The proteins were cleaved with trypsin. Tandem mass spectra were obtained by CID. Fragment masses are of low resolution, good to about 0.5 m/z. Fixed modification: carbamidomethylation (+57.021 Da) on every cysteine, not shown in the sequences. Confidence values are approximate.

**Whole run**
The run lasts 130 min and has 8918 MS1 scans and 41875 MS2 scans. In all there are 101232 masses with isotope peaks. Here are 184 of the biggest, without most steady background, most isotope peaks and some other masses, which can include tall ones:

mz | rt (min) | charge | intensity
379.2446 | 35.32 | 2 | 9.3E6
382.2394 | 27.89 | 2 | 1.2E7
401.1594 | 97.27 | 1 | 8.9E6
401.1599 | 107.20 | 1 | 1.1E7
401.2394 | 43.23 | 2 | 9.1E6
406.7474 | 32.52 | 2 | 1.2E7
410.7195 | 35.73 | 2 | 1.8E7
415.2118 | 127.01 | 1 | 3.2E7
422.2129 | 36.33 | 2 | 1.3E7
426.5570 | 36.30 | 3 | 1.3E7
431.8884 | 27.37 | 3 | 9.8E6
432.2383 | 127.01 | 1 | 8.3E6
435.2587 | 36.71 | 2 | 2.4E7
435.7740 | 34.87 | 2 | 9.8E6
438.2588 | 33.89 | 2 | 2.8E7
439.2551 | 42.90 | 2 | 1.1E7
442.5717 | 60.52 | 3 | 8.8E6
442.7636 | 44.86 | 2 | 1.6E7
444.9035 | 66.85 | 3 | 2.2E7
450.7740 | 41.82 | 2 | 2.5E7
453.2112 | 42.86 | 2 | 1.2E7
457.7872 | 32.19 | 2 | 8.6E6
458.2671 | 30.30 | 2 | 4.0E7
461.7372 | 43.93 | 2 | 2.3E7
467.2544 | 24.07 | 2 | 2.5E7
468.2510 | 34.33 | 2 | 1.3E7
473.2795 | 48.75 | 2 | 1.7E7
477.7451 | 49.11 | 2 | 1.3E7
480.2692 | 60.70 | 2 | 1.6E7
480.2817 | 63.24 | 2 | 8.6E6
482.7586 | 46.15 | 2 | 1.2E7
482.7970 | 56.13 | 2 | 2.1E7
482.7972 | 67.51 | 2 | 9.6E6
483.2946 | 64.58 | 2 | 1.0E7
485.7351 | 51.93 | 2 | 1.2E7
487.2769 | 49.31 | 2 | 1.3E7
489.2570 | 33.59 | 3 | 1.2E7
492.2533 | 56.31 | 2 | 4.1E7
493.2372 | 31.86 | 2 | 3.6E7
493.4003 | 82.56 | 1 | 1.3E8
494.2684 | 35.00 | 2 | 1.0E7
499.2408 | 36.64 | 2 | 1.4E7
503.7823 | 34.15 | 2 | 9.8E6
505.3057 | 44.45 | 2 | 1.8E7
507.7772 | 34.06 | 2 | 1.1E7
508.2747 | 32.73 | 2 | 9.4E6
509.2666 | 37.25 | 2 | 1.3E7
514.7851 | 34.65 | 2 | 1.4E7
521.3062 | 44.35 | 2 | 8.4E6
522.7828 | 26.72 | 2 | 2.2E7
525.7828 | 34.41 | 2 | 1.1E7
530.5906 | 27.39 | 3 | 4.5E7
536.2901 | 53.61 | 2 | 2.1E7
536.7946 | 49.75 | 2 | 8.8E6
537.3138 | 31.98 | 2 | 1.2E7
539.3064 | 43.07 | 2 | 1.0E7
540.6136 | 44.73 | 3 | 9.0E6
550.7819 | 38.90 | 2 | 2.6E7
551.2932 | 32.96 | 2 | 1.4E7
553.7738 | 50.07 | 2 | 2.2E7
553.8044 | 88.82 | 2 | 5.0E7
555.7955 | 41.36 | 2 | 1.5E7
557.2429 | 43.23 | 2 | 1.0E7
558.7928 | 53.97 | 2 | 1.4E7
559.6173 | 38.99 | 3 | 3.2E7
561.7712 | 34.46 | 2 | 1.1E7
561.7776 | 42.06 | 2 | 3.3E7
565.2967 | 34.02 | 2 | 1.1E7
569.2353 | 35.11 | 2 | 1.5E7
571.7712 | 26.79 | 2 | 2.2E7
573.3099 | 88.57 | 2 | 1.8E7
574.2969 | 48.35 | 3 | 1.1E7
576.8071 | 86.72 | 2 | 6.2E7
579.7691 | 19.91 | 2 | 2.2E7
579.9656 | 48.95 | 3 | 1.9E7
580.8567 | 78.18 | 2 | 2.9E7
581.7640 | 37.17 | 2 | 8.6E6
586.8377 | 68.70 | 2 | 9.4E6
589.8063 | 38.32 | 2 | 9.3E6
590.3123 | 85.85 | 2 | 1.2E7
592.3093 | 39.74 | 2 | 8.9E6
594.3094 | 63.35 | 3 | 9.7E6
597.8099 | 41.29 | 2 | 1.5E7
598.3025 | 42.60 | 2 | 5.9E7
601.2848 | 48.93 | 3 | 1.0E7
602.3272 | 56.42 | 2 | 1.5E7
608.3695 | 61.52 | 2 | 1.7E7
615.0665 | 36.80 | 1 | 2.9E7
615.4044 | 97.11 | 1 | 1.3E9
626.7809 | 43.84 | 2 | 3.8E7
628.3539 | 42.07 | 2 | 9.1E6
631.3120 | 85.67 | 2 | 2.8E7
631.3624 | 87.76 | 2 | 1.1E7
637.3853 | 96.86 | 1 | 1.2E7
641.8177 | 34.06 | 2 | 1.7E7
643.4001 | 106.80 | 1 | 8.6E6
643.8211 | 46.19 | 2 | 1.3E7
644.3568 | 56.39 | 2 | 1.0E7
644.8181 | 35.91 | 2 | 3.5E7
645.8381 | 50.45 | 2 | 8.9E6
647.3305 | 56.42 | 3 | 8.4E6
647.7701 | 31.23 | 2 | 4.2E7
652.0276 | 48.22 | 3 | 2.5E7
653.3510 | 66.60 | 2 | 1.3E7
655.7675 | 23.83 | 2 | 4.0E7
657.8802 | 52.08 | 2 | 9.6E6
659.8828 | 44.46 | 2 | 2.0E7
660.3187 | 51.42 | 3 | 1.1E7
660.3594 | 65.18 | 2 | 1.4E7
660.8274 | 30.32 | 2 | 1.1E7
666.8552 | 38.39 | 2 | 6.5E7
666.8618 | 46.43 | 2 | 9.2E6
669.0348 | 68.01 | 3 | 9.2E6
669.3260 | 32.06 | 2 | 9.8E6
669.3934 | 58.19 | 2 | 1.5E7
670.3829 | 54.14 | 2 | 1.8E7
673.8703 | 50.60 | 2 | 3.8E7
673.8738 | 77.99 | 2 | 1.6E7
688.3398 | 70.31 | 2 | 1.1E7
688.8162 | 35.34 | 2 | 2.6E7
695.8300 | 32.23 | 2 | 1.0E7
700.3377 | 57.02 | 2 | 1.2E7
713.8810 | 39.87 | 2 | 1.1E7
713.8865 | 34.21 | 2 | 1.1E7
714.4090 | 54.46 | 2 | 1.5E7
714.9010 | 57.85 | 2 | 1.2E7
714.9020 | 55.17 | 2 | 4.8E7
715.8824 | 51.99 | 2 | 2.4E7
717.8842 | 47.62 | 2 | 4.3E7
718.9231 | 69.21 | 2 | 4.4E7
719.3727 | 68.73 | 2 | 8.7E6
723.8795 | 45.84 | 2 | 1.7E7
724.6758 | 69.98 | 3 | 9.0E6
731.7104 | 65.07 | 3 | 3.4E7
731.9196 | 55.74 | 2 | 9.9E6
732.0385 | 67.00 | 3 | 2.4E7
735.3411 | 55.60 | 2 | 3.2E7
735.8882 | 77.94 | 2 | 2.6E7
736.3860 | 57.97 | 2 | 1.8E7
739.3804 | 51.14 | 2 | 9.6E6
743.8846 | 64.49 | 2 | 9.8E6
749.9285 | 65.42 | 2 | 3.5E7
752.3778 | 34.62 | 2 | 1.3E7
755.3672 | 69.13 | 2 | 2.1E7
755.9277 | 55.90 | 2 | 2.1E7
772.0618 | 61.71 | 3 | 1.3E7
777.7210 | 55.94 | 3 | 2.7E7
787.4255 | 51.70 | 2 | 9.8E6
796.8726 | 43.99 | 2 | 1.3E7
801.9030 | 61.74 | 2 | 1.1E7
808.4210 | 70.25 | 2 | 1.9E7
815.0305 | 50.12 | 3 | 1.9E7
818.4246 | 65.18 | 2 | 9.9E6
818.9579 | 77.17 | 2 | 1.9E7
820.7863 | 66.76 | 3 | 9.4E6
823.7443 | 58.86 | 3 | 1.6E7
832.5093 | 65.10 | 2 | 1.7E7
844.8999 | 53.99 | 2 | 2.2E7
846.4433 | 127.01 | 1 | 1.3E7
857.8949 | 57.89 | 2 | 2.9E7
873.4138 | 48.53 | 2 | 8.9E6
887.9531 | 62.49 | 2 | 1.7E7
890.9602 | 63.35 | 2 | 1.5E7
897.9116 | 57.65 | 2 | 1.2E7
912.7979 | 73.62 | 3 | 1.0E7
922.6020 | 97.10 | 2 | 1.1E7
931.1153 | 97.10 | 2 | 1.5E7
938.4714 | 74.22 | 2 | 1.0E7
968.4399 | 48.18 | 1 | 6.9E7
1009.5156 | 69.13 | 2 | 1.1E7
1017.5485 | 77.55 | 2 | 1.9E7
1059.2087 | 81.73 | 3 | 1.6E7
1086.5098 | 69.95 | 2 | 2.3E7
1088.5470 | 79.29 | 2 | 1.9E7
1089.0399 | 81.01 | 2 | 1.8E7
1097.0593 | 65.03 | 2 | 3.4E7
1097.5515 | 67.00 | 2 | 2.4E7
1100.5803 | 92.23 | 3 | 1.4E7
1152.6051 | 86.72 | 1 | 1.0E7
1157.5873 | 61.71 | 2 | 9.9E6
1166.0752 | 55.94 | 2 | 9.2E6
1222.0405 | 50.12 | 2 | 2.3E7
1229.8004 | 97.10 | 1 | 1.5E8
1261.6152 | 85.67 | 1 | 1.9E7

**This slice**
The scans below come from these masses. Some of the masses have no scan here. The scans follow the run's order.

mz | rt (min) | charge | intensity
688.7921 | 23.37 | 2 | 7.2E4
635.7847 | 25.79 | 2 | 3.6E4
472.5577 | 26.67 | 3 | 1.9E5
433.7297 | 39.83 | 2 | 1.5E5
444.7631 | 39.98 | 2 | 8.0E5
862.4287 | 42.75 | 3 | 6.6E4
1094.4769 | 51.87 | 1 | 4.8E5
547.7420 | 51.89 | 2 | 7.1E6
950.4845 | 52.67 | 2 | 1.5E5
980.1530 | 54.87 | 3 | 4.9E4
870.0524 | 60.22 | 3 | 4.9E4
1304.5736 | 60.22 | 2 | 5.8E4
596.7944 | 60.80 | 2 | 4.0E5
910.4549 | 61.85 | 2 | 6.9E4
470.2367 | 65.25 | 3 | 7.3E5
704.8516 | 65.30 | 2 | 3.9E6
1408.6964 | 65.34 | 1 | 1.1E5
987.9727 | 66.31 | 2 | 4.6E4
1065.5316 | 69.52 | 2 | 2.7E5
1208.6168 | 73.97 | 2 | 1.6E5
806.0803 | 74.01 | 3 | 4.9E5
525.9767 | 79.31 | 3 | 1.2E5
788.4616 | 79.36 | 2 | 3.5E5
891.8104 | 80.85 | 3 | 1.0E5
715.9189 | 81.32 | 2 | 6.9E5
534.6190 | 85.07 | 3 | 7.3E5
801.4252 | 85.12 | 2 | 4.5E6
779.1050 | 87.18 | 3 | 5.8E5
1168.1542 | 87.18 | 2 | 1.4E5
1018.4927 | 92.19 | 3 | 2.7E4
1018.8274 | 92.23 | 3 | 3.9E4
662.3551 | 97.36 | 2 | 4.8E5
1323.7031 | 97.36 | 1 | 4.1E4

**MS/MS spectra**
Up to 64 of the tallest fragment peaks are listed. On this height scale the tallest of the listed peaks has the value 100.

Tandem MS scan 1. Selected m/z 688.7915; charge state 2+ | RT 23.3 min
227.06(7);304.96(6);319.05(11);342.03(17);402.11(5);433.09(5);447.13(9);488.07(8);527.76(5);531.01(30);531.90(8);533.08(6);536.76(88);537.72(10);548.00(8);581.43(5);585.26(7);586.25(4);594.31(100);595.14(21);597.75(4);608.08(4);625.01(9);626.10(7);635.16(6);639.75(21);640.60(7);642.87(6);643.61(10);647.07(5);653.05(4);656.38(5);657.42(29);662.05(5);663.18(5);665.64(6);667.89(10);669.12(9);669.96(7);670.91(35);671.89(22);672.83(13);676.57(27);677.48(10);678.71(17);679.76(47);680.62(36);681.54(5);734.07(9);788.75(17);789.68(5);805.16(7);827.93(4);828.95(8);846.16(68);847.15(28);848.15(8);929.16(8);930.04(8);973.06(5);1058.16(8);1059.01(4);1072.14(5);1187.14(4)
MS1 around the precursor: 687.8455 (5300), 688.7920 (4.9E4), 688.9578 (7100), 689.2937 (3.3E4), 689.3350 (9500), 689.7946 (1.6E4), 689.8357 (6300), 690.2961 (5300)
Peptide: (ac)-M(ox)DPEPSNTGAGSR
Confidence in the match: confident
Other possibilities: n/a
Ions assigned: {"319.05": "y3 +GSR", "447.13": "y5 +GA", "846.16": "y9", "488.07": "y10(2+) +E", "536.76": "y11(2+) +P", "594.31": "y12(2+) +D", "304.96": "b2 +(ac)-M(ox)D", "402.11": "b3 +P", "531.01": "b4 +E", "828.95": "b7 +PSN", "1058.16": "b10 +TGA", "679.76": "precursor-18(2+)", "531.90": "b4 isotope", "847.15": "y9 isotope", "1059.01": "b10 isotope"}

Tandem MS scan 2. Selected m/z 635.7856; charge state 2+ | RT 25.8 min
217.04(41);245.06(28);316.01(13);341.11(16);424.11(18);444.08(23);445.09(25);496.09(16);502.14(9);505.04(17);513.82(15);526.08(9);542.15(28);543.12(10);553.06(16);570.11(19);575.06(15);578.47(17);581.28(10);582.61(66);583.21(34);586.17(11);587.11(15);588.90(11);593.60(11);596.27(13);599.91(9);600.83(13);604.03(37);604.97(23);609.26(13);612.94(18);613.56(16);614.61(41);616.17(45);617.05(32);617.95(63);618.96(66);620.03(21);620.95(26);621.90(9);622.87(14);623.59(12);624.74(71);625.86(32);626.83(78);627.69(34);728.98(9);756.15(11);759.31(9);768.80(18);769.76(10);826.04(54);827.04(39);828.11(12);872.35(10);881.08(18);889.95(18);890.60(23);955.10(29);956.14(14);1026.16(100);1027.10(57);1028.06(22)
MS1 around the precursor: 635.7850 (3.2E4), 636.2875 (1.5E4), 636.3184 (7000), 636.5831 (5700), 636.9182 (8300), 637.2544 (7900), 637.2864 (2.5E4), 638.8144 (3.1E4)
Peptide: MIAEGESEYNK
Confidence in the match: confident
Other possibilities: n/a
Ions assigned: {"424.11": "y3 +YNK", "553.06": "y4 +E", "826.04": "y7 +GES", "955.10": "y8 +E", "1026.16": "y9 +A", "570.11": "y10(2+) +I", "245.06": "b2 +MI", "316.01": "b3 +A", "445.09": "b4 +E", "502.14": "b5 +G", "612.94": "b6-18", "217.04": "a2", "626.83": "precursor-18(2+)", "956.14": "y8 isotope", "1027.10": "y9 isotope"}

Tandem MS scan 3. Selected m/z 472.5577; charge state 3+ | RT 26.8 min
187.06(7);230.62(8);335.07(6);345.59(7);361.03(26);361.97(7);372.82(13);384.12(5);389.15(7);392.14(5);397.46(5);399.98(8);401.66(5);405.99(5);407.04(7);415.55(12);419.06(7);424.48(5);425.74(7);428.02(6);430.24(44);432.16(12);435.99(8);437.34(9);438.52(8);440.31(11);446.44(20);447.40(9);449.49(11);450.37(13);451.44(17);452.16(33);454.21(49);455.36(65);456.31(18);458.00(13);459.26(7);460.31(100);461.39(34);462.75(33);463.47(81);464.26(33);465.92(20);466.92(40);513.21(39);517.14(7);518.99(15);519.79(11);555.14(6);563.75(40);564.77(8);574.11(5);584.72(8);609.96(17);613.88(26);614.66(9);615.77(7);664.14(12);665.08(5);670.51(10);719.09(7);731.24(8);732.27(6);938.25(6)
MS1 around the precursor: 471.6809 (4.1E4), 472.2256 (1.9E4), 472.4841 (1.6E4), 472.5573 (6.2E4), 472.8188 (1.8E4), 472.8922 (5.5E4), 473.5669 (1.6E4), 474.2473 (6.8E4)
Peptide: unknown

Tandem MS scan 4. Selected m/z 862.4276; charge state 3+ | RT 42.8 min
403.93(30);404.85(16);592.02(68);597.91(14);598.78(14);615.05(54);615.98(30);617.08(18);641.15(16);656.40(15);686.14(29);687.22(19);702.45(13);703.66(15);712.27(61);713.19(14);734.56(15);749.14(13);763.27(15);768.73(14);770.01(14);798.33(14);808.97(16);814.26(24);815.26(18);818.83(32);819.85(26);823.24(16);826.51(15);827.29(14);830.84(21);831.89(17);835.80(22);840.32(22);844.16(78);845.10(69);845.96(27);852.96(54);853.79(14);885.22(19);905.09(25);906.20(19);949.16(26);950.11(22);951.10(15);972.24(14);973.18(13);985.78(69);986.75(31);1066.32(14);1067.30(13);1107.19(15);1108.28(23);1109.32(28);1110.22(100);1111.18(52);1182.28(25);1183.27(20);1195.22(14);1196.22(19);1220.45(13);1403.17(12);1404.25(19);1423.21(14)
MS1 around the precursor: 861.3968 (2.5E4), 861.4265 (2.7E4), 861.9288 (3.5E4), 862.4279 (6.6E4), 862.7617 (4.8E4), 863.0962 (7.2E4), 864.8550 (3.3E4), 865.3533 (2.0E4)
Peptide: EQPVYNM(ox)APASAQPLSAQAPTQAAK
Confidence in the match: probable
Other possibilities: n/a
Ions assigned: {"615.05": "y6", "686.14": "y7 +A", "814.26": "y8 +Q", "885.22": "y9 +A", "972.24": "y10 +S", "592.02": "y12(2+) +PL", "734.56": "y15(2+) +SAQ", "818.83": "y17(2+) +PA", "1066.32": "y21(2+)", "949.16": "b8", "702.45": "b13(2+)", "985.78": "b19(2+)", "798.33": "b15-18(2+)"}

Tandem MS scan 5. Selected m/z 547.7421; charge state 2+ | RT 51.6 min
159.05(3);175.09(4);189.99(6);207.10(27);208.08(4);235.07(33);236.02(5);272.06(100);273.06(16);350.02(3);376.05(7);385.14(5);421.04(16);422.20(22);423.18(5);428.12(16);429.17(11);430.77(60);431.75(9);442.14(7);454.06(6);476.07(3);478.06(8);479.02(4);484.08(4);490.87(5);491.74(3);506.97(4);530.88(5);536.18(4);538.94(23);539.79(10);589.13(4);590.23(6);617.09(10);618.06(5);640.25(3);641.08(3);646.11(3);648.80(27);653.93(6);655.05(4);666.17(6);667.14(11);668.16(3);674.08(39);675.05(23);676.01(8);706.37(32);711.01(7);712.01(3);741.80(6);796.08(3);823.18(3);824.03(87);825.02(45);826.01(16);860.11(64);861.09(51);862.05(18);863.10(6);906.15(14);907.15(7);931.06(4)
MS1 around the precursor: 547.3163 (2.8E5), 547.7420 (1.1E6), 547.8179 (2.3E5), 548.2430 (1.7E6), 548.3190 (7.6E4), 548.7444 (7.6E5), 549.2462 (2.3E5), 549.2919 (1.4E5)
Peptide: YAWGYCFK
Confidence in the match: confident
Other possibilities: n/a
Ions assigned: {"454.06": "y3 +CFK", "617.09": "y4 +Y", "674.08": "y5 +G", "860.11": "y6 +W", "430.77": "y6(2+)", "235.07": "b2 +YA", "421.04": "b3 +W", "478.06": "b4 +G", "207.10": "a2", "159.05": "Imm-W", "479.02": "b4 isotope", "618.06": "y4 isotope", "675.05": "y5 isotope"}

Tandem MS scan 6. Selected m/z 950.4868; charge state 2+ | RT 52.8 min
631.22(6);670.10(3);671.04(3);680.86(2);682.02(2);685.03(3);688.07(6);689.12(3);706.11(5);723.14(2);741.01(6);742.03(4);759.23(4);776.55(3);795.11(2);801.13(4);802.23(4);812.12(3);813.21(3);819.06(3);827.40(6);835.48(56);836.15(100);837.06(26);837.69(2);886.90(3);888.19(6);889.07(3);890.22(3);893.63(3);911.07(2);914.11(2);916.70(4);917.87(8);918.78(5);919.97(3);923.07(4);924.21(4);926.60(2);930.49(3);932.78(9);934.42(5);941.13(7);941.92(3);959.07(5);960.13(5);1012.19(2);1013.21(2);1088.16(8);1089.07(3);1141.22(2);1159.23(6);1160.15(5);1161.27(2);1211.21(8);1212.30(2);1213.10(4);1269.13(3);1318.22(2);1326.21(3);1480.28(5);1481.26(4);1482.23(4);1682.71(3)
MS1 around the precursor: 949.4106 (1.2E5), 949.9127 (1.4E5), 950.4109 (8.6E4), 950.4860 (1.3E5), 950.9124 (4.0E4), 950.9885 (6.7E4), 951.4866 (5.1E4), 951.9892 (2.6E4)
Peptide: LSQDLALAEAEQGDLQAK
Confidence in the match: probable
Other possibilities: n/a
Ions assigned: {"631.22": "y6", "759.23": "y7 +Q", "888.19": "y8 +E", "959.07": "y9 +A", "1088.16": "y10 +E", "1159.23": "y11 +A", "812.12": "b8", "1012.19": "b10 +EA", "723.14": "b7-18", "795.11": "b8-17", "923.07": "b9-18", "889.07": "y8 isotope", "1089.07": "y10 isotope", "1160.15": "y11 isotope"}

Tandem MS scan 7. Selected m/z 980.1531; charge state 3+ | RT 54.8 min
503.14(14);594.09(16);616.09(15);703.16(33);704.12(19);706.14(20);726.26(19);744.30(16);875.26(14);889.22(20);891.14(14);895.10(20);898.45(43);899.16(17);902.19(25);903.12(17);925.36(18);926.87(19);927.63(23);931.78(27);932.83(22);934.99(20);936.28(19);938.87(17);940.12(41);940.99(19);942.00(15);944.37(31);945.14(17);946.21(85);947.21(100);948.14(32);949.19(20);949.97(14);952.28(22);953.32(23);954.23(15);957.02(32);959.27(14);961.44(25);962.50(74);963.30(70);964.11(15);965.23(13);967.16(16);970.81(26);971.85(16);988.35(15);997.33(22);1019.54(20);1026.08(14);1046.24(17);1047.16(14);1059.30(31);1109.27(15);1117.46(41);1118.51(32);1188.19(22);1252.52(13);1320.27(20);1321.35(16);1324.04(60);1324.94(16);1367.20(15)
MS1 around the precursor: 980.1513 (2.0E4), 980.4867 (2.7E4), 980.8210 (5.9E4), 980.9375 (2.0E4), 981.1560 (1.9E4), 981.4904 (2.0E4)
Peptide: YQGSNRPVSGPPPGGPTTEIGWSLEQAR
Confidence in the match: confident
Other possibilities: n/a
Ions assigned: {"503.14": "y4", "616.09": "y5 +L", "703.16": "y6 +S", "889.22": "y7 +W", "946.21": "y8 +G", "1059.30": "y9 +I", "744.30": "y13(2+)", "898.45": "y17(2+)", "947.21": "y18(2+) +P", "1117.46": "y22(2+)", "1324.04": "y26(2+)", "706.14": "b6", "902.19": "b8 +PV", "1046.24": "b10 +SG", "726.26": "b15(2+)", "940.12": "b19(2+)", "704.12": "y6 isotope", "903.12": "b8 isotope", "1047.16": "b10 isotope"}

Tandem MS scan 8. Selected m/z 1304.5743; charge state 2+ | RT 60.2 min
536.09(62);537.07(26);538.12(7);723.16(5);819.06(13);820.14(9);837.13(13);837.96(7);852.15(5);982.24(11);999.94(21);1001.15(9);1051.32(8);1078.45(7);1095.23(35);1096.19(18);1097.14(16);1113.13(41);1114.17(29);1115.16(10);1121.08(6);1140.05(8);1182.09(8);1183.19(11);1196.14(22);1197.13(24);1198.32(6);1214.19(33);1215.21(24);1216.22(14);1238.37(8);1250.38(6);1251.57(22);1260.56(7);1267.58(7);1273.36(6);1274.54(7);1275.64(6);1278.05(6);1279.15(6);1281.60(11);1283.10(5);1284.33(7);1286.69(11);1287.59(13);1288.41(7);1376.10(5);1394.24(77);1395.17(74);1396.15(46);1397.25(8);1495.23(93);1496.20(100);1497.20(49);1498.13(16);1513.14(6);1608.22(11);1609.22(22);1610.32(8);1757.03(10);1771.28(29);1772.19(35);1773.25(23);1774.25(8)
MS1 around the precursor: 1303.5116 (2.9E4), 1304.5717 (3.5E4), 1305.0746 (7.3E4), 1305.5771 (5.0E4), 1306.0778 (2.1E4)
Peptide: DYIDSGSVYITPDSGGECGVPYEK
Confidence in the match: probable
Other possibilities: n/a
Ions assigned: {"536.09": "y4", "852.15": "y7 +CGV", "1095.23": "y10 +GGE", "1182.09": "y11 +S", "1394.24": "y13 +PD", "1495.23": "y14 +T", "1608.22": "y15 +I", "1051.32": "y20(2+)", "837.13": "b8", "999.94": "b9 +Y", "1113.13": "b10 +I", "1214.19": "b11 +T", "1279.15": "y12-18", "1376.10": "y13-18", "819.06": "b8-18", "982.24": "b9-18", "1196.14": "b11-18", "537.07": "y4 isotope", "820.14": "b8-18 isotope", "837.96": "b8 isotope", "1096.19": "y10 isotope", "1114.17": "b10 isotope", "1215.21": "b11 isotope", "1395.17": "y13 isotope", "1496.20": "y14 isotope"}

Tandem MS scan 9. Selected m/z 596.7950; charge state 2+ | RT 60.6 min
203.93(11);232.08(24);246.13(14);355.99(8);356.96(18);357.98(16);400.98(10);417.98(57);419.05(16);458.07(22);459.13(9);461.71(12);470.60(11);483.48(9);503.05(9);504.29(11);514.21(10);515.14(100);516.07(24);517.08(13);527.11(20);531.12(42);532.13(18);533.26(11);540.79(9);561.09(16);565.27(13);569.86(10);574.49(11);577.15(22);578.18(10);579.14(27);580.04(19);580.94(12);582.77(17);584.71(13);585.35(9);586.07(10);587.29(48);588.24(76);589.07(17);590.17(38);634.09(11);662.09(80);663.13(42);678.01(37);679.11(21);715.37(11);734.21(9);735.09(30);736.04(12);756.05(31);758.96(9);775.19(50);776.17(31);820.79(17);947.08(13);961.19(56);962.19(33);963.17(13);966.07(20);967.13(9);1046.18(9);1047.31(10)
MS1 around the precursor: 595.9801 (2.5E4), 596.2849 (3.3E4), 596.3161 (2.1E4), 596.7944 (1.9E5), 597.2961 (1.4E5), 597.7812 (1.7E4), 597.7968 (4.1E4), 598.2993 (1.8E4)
Peptide: CAWLFGPDVK
Confidence in the match: confident
Other possibilities: n/a
Ions assigned: {"246.13": "y2 +VK", "458.07": "y4 +PD", "515.14": "y5 +G", "662.09": "y6 +F", "775.19": "y7 +L", "961.19": "y8 +W", "417.98": "b3 +CAW", "531.12": "b4 +L", "678.01": "b5 +F", "735.09": "b6 +G", "947.08": "b8 +PD", "1046.18": "b9 +V", "203.93": "a2", "503.05": "a4", "419.05": "b3 isotope", "459.13": "y4 isotope", "516.07": "y5 isotope", "532.13": "b4 isotope", "663.13": "y6 isotope", "679.11": "b5 isotope", "736.04": "b6 isotope", "776.17": "y7 isotope", "962.19": "y8 isotope"}

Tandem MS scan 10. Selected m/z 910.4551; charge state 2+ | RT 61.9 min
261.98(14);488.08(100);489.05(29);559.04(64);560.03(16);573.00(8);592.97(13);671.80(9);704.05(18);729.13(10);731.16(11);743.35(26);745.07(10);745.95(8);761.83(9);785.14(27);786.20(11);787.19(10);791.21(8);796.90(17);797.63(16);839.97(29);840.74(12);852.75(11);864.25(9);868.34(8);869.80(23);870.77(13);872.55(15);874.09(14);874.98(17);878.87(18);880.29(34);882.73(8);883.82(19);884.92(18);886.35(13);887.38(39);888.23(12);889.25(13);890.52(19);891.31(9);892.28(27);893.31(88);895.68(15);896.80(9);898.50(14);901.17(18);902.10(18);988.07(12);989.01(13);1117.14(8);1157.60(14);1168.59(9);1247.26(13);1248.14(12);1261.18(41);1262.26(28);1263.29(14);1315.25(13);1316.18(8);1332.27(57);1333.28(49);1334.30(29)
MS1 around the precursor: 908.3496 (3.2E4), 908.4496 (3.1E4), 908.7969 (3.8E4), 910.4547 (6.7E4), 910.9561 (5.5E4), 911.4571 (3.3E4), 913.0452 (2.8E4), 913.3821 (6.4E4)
Peptide: VNVLFMQSDGGLAPESR
Confidence in the match: confident
Other possibilities: n/a
Ions assigned: {"261.98": "y2 +SR", "488.08": "y4 +PE", "559.04": "y5 +A", "729.13": "y7 +GL", "988.07": "y10 +SDG", "1247.26": "y12 +MQ", "573.00": "b5", "704.05": "b6 +M", "1261.18": "b12", "1332.27": "b13 +A", "489.05": "y4 isotope", "560.03": "y5 isotope", "1248.14": "y12 isotope", "1262.26": "b12 isotope", "1333.28": "b13 isotope"}

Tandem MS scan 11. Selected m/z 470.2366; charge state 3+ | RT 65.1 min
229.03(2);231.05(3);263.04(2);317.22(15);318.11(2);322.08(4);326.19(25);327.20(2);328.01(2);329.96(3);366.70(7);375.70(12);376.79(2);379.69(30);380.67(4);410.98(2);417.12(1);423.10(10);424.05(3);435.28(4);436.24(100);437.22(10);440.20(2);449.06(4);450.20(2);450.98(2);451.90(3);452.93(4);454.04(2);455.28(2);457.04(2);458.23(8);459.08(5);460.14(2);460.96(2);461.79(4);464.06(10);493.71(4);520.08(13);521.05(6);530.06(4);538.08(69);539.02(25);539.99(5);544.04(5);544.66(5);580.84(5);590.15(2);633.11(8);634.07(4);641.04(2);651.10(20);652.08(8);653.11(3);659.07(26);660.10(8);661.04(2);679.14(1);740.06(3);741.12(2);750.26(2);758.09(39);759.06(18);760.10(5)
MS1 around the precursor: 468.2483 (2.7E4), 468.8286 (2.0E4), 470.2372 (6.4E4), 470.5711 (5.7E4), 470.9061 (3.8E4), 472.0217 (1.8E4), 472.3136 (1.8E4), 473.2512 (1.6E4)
Peptide: TEEIADVLDTFR
Confidence in the match: confident
Other possibilities: n/a
Ions assigned: {"322.08": "y2 +FR", "423.10": "y3 +T", "538.08": "y4 +D", "651.10": "y5 +L", "326.19": "y5(2+)", "375.70": "y6(2+) +V", "231.05": "b2 +TE", "659.07": "b6", "758.09": "b7 +V", "379.69": "b7(2+)", "436.24": "b8(2+) +L", "520.08": "y4-18", "633.11": "y5-18", "464.06": "precursor-18(3+)", "424.05": "y3 isotope", "539.02": "y4 isotope", "634.07": "y5-18 isotope", "652.08": "y5 isotope", "660.10": "b6 isotope", "759.06": "b7 isotope"}

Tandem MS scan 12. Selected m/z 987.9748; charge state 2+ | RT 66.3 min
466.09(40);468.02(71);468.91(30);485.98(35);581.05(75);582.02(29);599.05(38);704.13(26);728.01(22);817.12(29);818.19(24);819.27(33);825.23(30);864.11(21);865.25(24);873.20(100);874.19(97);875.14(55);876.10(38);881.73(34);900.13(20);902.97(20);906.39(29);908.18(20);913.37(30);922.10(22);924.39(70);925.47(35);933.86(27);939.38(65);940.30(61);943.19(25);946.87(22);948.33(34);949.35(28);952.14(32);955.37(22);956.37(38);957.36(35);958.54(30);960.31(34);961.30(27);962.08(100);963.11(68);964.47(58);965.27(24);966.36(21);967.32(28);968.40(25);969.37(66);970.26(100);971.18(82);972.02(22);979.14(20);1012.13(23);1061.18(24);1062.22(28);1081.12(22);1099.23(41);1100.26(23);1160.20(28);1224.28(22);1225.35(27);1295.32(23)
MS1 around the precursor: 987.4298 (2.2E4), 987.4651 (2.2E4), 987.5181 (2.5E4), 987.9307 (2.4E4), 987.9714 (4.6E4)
Peptide: FLEASMAYVSGNPIMTDK selected as M+1
Confidence in the match: possible
Other possibilities: n/a
Ions assigned: {"704.13": "y6", "962.08": "y9 +SGN", "1061.18": "y10 +V", "1224.28": "y11 +Y", "1295.32": "y12 +A", "913.37": "b8", "1012.13": "b9 +V", "1099.23": "b10 +S", "963.11": "y9 isotope", "1100.26": "b10 isotope"}

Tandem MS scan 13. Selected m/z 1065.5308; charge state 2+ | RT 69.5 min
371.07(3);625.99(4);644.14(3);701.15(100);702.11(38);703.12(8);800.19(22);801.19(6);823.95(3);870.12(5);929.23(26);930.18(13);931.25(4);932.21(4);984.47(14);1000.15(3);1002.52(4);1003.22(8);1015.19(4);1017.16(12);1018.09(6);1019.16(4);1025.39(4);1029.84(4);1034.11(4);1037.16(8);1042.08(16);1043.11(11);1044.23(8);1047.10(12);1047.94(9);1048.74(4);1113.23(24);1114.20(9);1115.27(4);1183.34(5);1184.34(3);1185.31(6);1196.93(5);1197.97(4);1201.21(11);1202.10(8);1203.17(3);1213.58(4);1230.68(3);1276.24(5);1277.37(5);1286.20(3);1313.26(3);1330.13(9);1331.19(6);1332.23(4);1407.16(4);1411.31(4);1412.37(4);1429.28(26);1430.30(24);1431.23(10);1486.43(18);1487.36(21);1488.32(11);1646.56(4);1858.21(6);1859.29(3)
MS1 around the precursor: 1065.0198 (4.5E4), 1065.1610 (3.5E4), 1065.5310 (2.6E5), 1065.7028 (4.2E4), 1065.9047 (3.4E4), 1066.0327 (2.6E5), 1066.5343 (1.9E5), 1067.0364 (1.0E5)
Peptide: APDLSCPLYAIEVPSEVNR
Confidence in the match: confident
Other possibilities: n/a
Ions assigned: {"701.15": "y6", "800.19": "y7 +V", "929.23": "y8 +E", "1042.08": "y9 +I", "1113.23": "y10 +A", "1276.24": "y11 +Y", "1486.43": "y13 +PL", "1646.56": "y14 +C", "1029.84": "y18(2+)", "644.14": "b6", "1017.16": "b9 +PLY", "1201.21": "b11 +AI", "1429.28": "b13 +EV", "625.99": "b6-18", "1183.34": "b11-18", "1411.31": "b13-18", "702.11": "y6 isotope", "801.19": "y7 isotope", "930.18": "y8 isotope", "1018.09": "b9 isotope", "1043.11": "y9 isotope", "1114.20": "y10 isotope", "1184.34": "b11-18 isotope", "1202.10": "b11 isotope", "1277.37": "y11 isotope", "1430.30": "b13 isotope", "1487.36": "y13 isotope"}

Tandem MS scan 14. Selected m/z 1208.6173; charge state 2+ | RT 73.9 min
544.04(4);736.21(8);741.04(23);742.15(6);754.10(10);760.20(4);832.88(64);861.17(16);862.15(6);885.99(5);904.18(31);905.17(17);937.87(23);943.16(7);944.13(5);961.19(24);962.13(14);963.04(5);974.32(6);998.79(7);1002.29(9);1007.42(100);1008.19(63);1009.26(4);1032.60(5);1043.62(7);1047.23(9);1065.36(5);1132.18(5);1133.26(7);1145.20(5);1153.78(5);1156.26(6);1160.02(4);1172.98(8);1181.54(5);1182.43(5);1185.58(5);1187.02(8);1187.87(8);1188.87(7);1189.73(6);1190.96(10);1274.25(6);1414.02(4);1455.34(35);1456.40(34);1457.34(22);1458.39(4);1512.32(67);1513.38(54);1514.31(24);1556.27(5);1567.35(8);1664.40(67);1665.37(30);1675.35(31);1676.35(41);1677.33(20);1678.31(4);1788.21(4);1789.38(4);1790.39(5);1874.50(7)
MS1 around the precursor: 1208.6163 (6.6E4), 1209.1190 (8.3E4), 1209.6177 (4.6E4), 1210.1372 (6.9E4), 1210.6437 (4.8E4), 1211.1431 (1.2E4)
Peptide: SSLDPQIYGPPESAITTELIER
Confidence in the match: probable
Other possibilities: n/a
Ions assigned: {"760.20": "y6", "861.17": "y7 +T", "974.32": "y8 +I", "1132.18": "y10 +SA", "1455.34": "y13 +PPE", "1512.32": "y14 +G", "1007.42": "y18(2+)", "741.04": "b7", "904.18": "b8 +Y", "961.19": "b9 +G", "943.16": "b9-18", "862.15": "y7 isotope", "905.17": "b8 isotope", "962.13": "b9 isotope", "1456.40": "y13 isotope", "1513.38": "y14 isotope"}

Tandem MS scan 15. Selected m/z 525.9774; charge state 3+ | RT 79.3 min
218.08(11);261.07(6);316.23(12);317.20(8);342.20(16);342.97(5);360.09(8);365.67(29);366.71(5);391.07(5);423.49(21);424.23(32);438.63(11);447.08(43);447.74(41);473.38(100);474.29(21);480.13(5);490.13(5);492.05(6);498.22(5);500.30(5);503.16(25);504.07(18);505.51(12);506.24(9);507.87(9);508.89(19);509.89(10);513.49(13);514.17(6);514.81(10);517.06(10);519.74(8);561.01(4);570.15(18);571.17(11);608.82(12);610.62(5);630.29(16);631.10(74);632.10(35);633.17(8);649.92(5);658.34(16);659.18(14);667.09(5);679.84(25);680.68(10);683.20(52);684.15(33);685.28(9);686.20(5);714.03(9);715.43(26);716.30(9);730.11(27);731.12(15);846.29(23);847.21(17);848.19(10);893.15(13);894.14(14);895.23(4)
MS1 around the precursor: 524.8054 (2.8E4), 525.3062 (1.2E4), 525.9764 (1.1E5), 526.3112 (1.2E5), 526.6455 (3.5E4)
Peptide: FLVPIIYVQDAVAK
Confidence in the match: confident
Other possibilities: n/a
Ions assigned: {"218.08": "y2 +AK", "503.16": "y5 +DAV", "631.10": "y6 +Q", "365.67": "y7(2+) +V", "447.08": "y8(2+) +Y", "608.82": "y11(2+) +PII", "658.34": "y12(2+) +V", "261.07": "b2 +FL", "360.09": "b3 +V", "570.15": "b5 +PI", "683.20": "b6 +I", "846.29": "b7 +Y", "424.23": "b7(2+)", "473.38": "b8(2+) +V", "630.29": "b11(2+) +QDA", "679.84": "b12(2+) +V", "715.43": "b13(2+) +A", "519.74": "precursor-18(3+)", "632.10": "y6 isotope"}

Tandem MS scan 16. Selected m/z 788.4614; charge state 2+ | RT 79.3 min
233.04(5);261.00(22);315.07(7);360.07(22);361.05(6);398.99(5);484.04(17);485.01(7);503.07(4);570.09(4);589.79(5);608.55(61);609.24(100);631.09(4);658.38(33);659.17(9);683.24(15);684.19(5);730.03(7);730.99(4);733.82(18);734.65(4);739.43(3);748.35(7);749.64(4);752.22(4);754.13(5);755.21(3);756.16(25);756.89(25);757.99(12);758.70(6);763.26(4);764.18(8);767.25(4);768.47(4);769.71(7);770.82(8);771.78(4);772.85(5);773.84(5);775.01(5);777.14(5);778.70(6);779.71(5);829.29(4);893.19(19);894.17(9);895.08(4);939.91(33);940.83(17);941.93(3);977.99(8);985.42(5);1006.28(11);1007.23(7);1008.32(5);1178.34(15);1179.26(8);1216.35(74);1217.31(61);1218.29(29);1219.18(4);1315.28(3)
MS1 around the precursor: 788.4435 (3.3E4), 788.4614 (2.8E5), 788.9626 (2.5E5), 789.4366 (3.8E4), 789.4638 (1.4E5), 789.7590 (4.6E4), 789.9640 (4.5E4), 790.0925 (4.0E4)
Same neutral mass as scan 15, in a different charge state and at about the same time. Recurring here: that scan's b2, b3, b5, b6, y5, y6, y11(2+) and y12(2+).
Peptide: FLVPIIYVQDAVAK
Confidence in the match: confident
Other possibilities: n/a
Ions assigned: {"503.07": "y5", "631.09": "y6 +Q", "893.19": "y8 +YV", "1006.28": "y9 +I", "1216.35": "y11 +PI", "609.24": "y11(2+)", "658.38": "y12(2+) +V", "261.00": "b2 +FL", "360.07": "b3 +V", "570.09": "b5 +PI", "683.24": "b6 +I", "233.04": "a2", "361.05": "b3 isotope", "684.19": "b6 isotope", "894.17": "y8 isotope", "1007.23": "y9 isotope", "1217.31": "y11 isotope"}

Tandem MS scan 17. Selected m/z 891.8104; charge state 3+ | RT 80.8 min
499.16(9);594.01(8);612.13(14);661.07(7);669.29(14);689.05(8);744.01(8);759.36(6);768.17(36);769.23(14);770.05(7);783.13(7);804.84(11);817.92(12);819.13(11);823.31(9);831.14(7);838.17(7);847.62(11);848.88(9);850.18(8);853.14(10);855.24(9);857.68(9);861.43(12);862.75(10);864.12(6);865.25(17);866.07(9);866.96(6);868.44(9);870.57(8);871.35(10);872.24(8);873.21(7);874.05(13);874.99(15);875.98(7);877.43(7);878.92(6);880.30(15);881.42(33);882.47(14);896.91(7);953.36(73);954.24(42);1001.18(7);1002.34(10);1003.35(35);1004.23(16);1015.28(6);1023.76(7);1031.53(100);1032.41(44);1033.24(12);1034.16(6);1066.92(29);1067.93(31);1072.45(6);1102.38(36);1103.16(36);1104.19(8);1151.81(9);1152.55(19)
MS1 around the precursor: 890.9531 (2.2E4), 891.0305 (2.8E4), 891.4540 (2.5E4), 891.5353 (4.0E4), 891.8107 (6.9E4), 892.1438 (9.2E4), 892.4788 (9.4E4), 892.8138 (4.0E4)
Peptide: ISGLVAAGVIPSPFDYADIVTTTTHK
Confidence in the match: probable
Other possibilities: n/a
Ions assigned: {"1015.28": "y9", "804.84": "y14(2+)", "896.91": "y16(2+) +PS", "953.36": "y17(2+) +I", "1003.35": "y18(2+) +V", "1031.53": "y19(2+) +G", "1066.92": "y20(2+) +A", "1102.38": "y21(2+) +A", "1151.81": "y22(2+) +V", "612.13": "b7", "669.29": "b8 +G", "768.17": "b9 +V", "881.42": "b10 +I", "769.23": "b9 isotope", "882.47": "b10 isotope"}

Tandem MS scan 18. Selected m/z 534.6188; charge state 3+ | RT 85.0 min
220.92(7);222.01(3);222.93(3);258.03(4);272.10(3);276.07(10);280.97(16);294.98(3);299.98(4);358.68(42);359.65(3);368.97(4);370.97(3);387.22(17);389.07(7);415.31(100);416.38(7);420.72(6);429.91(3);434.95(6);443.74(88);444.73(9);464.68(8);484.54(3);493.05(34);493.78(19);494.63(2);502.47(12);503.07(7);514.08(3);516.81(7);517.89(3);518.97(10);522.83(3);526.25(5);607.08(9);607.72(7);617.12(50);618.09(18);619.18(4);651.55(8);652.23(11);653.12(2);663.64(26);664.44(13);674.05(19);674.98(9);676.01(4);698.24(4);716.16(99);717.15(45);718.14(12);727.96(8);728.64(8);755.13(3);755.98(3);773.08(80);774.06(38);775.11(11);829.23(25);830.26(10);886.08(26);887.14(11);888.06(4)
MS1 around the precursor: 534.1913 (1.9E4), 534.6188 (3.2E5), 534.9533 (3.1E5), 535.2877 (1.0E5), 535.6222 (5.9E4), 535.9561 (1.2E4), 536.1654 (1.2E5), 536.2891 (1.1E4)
Peptide: WIGDSDVIVDLLEK
Confidence in the match: confident
Other possibilities: n/a
Ions assigned: {"276.07": "y2 +EK", "389.07": "y3 +L", "617.12": "y5 +DL", "716.16": "y6 +V", "358.68": "y6(2+)", "829.23": "y7 +I", "415.31": "y7(2+)", "464.68": "y8(2+) +V", "652.23": "y12(2+)", "299.98": "b2 +WI", "674.05": "b6", "773.08": "b7 +V", "387.22": "b7(2+)", "886.08": "b8 +I", "443.74": "b8(2+)", "493.05": "b9(2+) +V", "607.08": "b11(2+) +DL", "663.64": "b12(2+) +L", "728.64": "b13(2+) +E", "370.97": "y3-18", "698.24": "y6-18", "755.13": "b7-18", "618.09": "y5 isotope", "674.98": "b6 isotope", "717.15": "y6 isotope", "774.06": "b7 isotope", "830.26": "y7 isotope", "887.14": "b8 isotope"}

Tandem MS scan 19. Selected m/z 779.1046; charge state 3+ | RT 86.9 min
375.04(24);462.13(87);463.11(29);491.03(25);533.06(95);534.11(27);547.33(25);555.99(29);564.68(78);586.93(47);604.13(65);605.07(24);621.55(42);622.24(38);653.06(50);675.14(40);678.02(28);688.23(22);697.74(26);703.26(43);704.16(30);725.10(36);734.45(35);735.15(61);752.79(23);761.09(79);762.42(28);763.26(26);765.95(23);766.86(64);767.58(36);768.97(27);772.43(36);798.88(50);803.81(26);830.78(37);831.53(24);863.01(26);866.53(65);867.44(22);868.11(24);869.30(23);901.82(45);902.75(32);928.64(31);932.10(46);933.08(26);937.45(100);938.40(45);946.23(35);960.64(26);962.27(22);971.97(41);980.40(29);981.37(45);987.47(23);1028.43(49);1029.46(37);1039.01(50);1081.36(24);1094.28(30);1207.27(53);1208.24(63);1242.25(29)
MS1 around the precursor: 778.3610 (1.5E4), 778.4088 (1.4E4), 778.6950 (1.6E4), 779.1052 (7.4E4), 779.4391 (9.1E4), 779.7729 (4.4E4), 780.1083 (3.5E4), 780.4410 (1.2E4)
Peptide: ITLSPVQQLLNPVQEAAASISR
Confidence in the match: confident
Other possibilities: n/a
Ions assigned: {"375.04": "y3 +ISR", "462.13": "y4 +S", "533.06": "y5 +A", "604.13": "y6 +A", "675.14": "y7 +A", "932.10": "y9 +QE", "564.68": "y11(2+) +PV", "1242.25": "y12 +N", "621.55": "y12(2+)", "678.02": "y13(2+) +L", "735.15": "y14(2+) +L", "798.88": "y15(2+) +Q", "863.01": "y16(2+) +Q", "960.64": "y18(2+) +PV", "980.40": "b9", "547.33": "b10(2+) +L", "653.06": "b12(2+) +NP", "766.86": "b14(2+) +VQ", "830.78": "b15(2+) +E", "866.53": "b16(2+) +A", "901.82": "b17(2+) +A", "937.45": "b18(2+) +A", "981.37": "b19(2+) +S", "1081.36": "b21(2+) +IS", "962.27": "b9-18", "971.97": "b19-18(2+)", "463.11": "y4 isotope", "534.11": "y5 isotope", "605.07": "y6 isotope", "933.08": "y9 isotope"}

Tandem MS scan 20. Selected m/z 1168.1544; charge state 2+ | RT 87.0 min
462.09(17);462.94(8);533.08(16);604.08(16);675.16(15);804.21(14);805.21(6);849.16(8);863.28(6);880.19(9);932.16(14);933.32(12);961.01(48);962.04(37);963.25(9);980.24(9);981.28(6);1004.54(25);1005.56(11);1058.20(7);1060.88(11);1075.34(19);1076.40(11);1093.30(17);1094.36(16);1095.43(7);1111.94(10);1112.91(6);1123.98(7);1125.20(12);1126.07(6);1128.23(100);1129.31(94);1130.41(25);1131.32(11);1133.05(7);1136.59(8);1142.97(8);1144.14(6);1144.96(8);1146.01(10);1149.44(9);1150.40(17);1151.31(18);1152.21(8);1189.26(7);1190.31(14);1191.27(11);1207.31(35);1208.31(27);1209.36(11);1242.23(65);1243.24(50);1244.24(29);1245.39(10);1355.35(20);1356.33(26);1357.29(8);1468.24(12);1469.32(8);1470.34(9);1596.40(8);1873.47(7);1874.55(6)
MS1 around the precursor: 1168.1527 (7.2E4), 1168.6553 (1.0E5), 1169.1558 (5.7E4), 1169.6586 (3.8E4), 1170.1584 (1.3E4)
The same neutral mass as scan 19, at another charge and at about the same time. The peaks in common include that scan's y4, y5, y6, y7, y9, y12, y16(2+) and y18(2+).
Peptide: ITLSPVQQLLNPVQEAAASISR
Confidence in the match: confident
Other possibilities: n/a
Ions assigned: {"462.09": "y4", "533.08": "y5 +A", "604.08": "y6 +A", "675.16": "y7 +A", "804.21": "y8 +E", "932.16": "y9 +Q", "1128.23": "y11 +PV", "1242.23": "y12 +N", "1355.35": "y13 +L", "1596.40": "y15 +QL", "863.28": "y16(2+) +Q", "961.01": "y18(2+) +PV", "1004.54": "y19(2+) +S", "1060.88": "y20(2+) +L", "980.24": "b9", "1093.30": "b10 +L", "1207.31": "b11 +N", "849.16": "b8-18", "1075.34": "b10-18", "1189.26": "b11-18", "1190.31": "b11-17", "805.21": "y8 isotope", "981.28": "b9 isotope", "1191.27": "b11-17 isotope", "1208.31": "b11 isotope", "1243.24": "y12 isotope"}

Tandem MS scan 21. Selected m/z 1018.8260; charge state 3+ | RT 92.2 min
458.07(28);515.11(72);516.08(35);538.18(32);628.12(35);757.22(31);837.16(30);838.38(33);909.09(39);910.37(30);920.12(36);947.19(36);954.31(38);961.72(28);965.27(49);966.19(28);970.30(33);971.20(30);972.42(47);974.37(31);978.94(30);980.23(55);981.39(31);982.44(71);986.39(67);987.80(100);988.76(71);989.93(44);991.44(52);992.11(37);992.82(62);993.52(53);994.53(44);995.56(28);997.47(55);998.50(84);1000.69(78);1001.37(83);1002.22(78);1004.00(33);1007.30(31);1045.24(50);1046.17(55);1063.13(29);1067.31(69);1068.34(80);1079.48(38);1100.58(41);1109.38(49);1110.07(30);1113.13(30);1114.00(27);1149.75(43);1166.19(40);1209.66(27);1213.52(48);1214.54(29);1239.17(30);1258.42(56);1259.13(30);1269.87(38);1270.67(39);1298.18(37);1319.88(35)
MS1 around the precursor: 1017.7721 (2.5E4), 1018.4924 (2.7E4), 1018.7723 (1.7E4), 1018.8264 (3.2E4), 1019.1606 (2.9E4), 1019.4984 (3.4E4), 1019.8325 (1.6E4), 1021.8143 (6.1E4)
Peptide: TPLLIWLQGGPGCSSM(ox)TGN(deam)FYELGPWR
Confidence in the match: possible
Other possibilities: TPLLIWLQGGPGCSSM(ox)TGNFYELGPWR selected as M+1 (unlikely); TPLLIWLQ(deam)GGPGCSSM(ox)TGNFYELGPWR (unlikely)
Deamidation and a 13C precursor both add about 1 Da.
Ions assigned under the best match: {"458.07": "y3 +PWR", "515.11": "y4 +G", "628.12": "y5 +L", "757.22": "y6 +E", "920.12": "y7 +Y", "1067.31": "y8 +F", "1239.17": "y10 +GN(deam)", "1045.24": "y19(2+)", "1109.38": "y20(2+) +Q", "1166.19": "y21(2+) +L", "1259.13": "y22(2+) +W", "538.18": "b5", "965.27": "b8 +WLQ", "1079.48": "b10 +GG", "1068.34": "b20(2+)", "1149.75": "b21(2+) +Y", "1270.67": "b23(2+) +EL", "966.19": "b8 isotope"}

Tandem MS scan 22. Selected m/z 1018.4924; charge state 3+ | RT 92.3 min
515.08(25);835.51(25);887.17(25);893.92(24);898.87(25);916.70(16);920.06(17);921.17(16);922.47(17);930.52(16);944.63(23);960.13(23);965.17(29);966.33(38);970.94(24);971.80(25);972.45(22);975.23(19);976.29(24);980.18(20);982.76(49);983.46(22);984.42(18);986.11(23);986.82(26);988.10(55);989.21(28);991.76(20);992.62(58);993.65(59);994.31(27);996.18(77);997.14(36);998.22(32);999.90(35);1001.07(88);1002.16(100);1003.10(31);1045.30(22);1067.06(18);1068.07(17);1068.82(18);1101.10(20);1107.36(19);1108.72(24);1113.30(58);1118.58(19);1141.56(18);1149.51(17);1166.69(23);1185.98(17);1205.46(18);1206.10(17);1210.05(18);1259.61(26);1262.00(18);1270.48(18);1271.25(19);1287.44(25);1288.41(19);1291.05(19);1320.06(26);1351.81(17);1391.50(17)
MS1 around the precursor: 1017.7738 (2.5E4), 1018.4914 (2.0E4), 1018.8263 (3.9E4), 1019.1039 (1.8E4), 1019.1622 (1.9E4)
Peptide: no peptide assigned

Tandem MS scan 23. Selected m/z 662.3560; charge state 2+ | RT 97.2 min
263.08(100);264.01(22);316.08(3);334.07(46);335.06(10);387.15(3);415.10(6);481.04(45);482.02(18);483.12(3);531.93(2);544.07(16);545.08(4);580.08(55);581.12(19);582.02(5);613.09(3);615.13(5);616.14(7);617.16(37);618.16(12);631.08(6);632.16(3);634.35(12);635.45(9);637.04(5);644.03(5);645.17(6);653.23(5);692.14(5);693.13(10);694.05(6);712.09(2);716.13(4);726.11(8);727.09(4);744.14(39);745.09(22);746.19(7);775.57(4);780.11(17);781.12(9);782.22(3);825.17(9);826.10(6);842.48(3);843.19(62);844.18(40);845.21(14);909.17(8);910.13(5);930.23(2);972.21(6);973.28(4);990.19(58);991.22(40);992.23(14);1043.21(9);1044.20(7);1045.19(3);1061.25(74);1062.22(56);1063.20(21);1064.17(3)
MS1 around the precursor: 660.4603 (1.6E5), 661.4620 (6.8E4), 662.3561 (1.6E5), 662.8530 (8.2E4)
Peptide: LMAVESLVFAPF
Confidence in the match: confident
Other possibilities: n/a
Ions assigned: {"263.08": "y2 +PF", "334.07": "y3 +A", "481.04": "y4 +F", "580.08": "y5 +V", "693.13": "y6 +L", "780.11": "y7 +S", "909.17": "y8 +E", "415.10": "b4", "544.07": "b5 +E", "631.08": "b6 +S", "744.14": "b7 +L", "843.19": "b8 +V", "990.19": "b9 +F", "1061.25": "b10 +A", "613.09": "b6-18", "726.11": "b7-18", "825.17": "b8-18", "972.21": "b9-18", "716.13": "a7", "653.23": "precursor-18(2+)", "482.02": "y4 isotope", "545.08": "b5 isotope", "581.12": "y5 isotope", "727.09": "b7-18 isotope", "745.09": "b7 isotope", "781.12": "y7 isotope", "826.10": "b8-18 isotope", "844.18": "b8 isotope", "910.13": "y8 isotope", "973.28": "b9-18 isotope", "991.22": "b9 isotope", "1062.22": "b10 isotope"}

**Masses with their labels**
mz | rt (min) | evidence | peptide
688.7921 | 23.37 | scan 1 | (ac)-M(ox)DPEPSNTGAGSR
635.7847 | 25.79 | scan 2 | MIAEGESEYNK
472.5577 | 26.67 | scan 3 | unlabelled
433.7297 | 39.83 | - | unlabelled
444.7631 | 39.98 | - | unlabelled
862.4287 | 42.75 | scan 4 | EQPVYNM(ox)APASAQPLSAQAPTQAAK
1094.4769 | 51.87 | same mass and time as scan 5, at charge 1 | YAWGYCFK
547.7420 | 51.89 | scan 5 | YAWGYCFK
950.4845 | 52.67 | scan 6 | LSQDLALAEAEQGDLQAK
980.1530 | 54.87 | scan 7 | YQGSNRPVSGPPPGGPTTEIGWSLEQAR
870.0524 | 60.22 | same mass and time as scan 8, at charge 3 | DYIDSGSVYITPDSGGECGVPYEK
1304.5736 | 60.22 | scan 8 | DYIDSGSVYITPDSGGECGVPYEK
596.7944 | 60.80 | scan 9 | CAWLFGPDVK
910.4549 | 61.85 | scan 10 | VNVLFMQSDGGLAPESR
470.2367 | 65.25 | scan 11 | TEEIADVLDTFR
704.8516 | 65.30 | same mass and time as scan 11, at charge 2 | TEEIADVLDTFR
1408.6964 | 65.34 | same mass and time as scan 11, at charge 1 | TEEIADVLDTFR
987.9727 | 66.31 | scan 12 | FLEASMAYVSGNPIMTDK selected as M+1 (uncertain)
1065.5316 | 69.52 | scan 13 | APDLSCPLYAIEVPSEVNR
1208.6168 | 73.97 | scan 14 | SSLDPQIYGPPESAITTELIER
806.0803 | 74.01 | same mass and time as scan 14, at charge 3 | SSLDPQIYGPPESAITTELIER
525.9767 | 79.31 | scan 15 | FLVPIIYVQDAVAK
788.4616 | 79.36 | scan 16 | FLVPIIYVQDAVAK
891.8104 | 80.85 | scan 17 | ISGLVAAGVIPSPFDYADIVTTTTHK
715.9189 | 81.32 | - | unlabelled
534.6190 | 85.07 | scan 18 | WIGDSDVIVDLLEK
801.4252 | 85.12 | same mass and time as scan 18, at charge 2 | WIGDSDVIVDLLEK
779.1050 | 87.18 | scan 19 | ITLSPVQQLLNPVQEAAASISR
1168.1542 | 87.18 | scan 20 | ITLSPVQQLLNPVQEAAASISR
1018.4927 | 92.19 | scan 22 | unlabelled
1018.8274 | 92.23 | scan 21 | TPLLIWLQGGPGCSSM(ox)TGN(deam)FYELGPWR (uncertain)
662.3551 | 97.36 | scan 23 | LMAVESLVFAPF
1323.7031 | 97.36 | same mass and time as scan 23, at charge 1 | LMAVESLVFAPF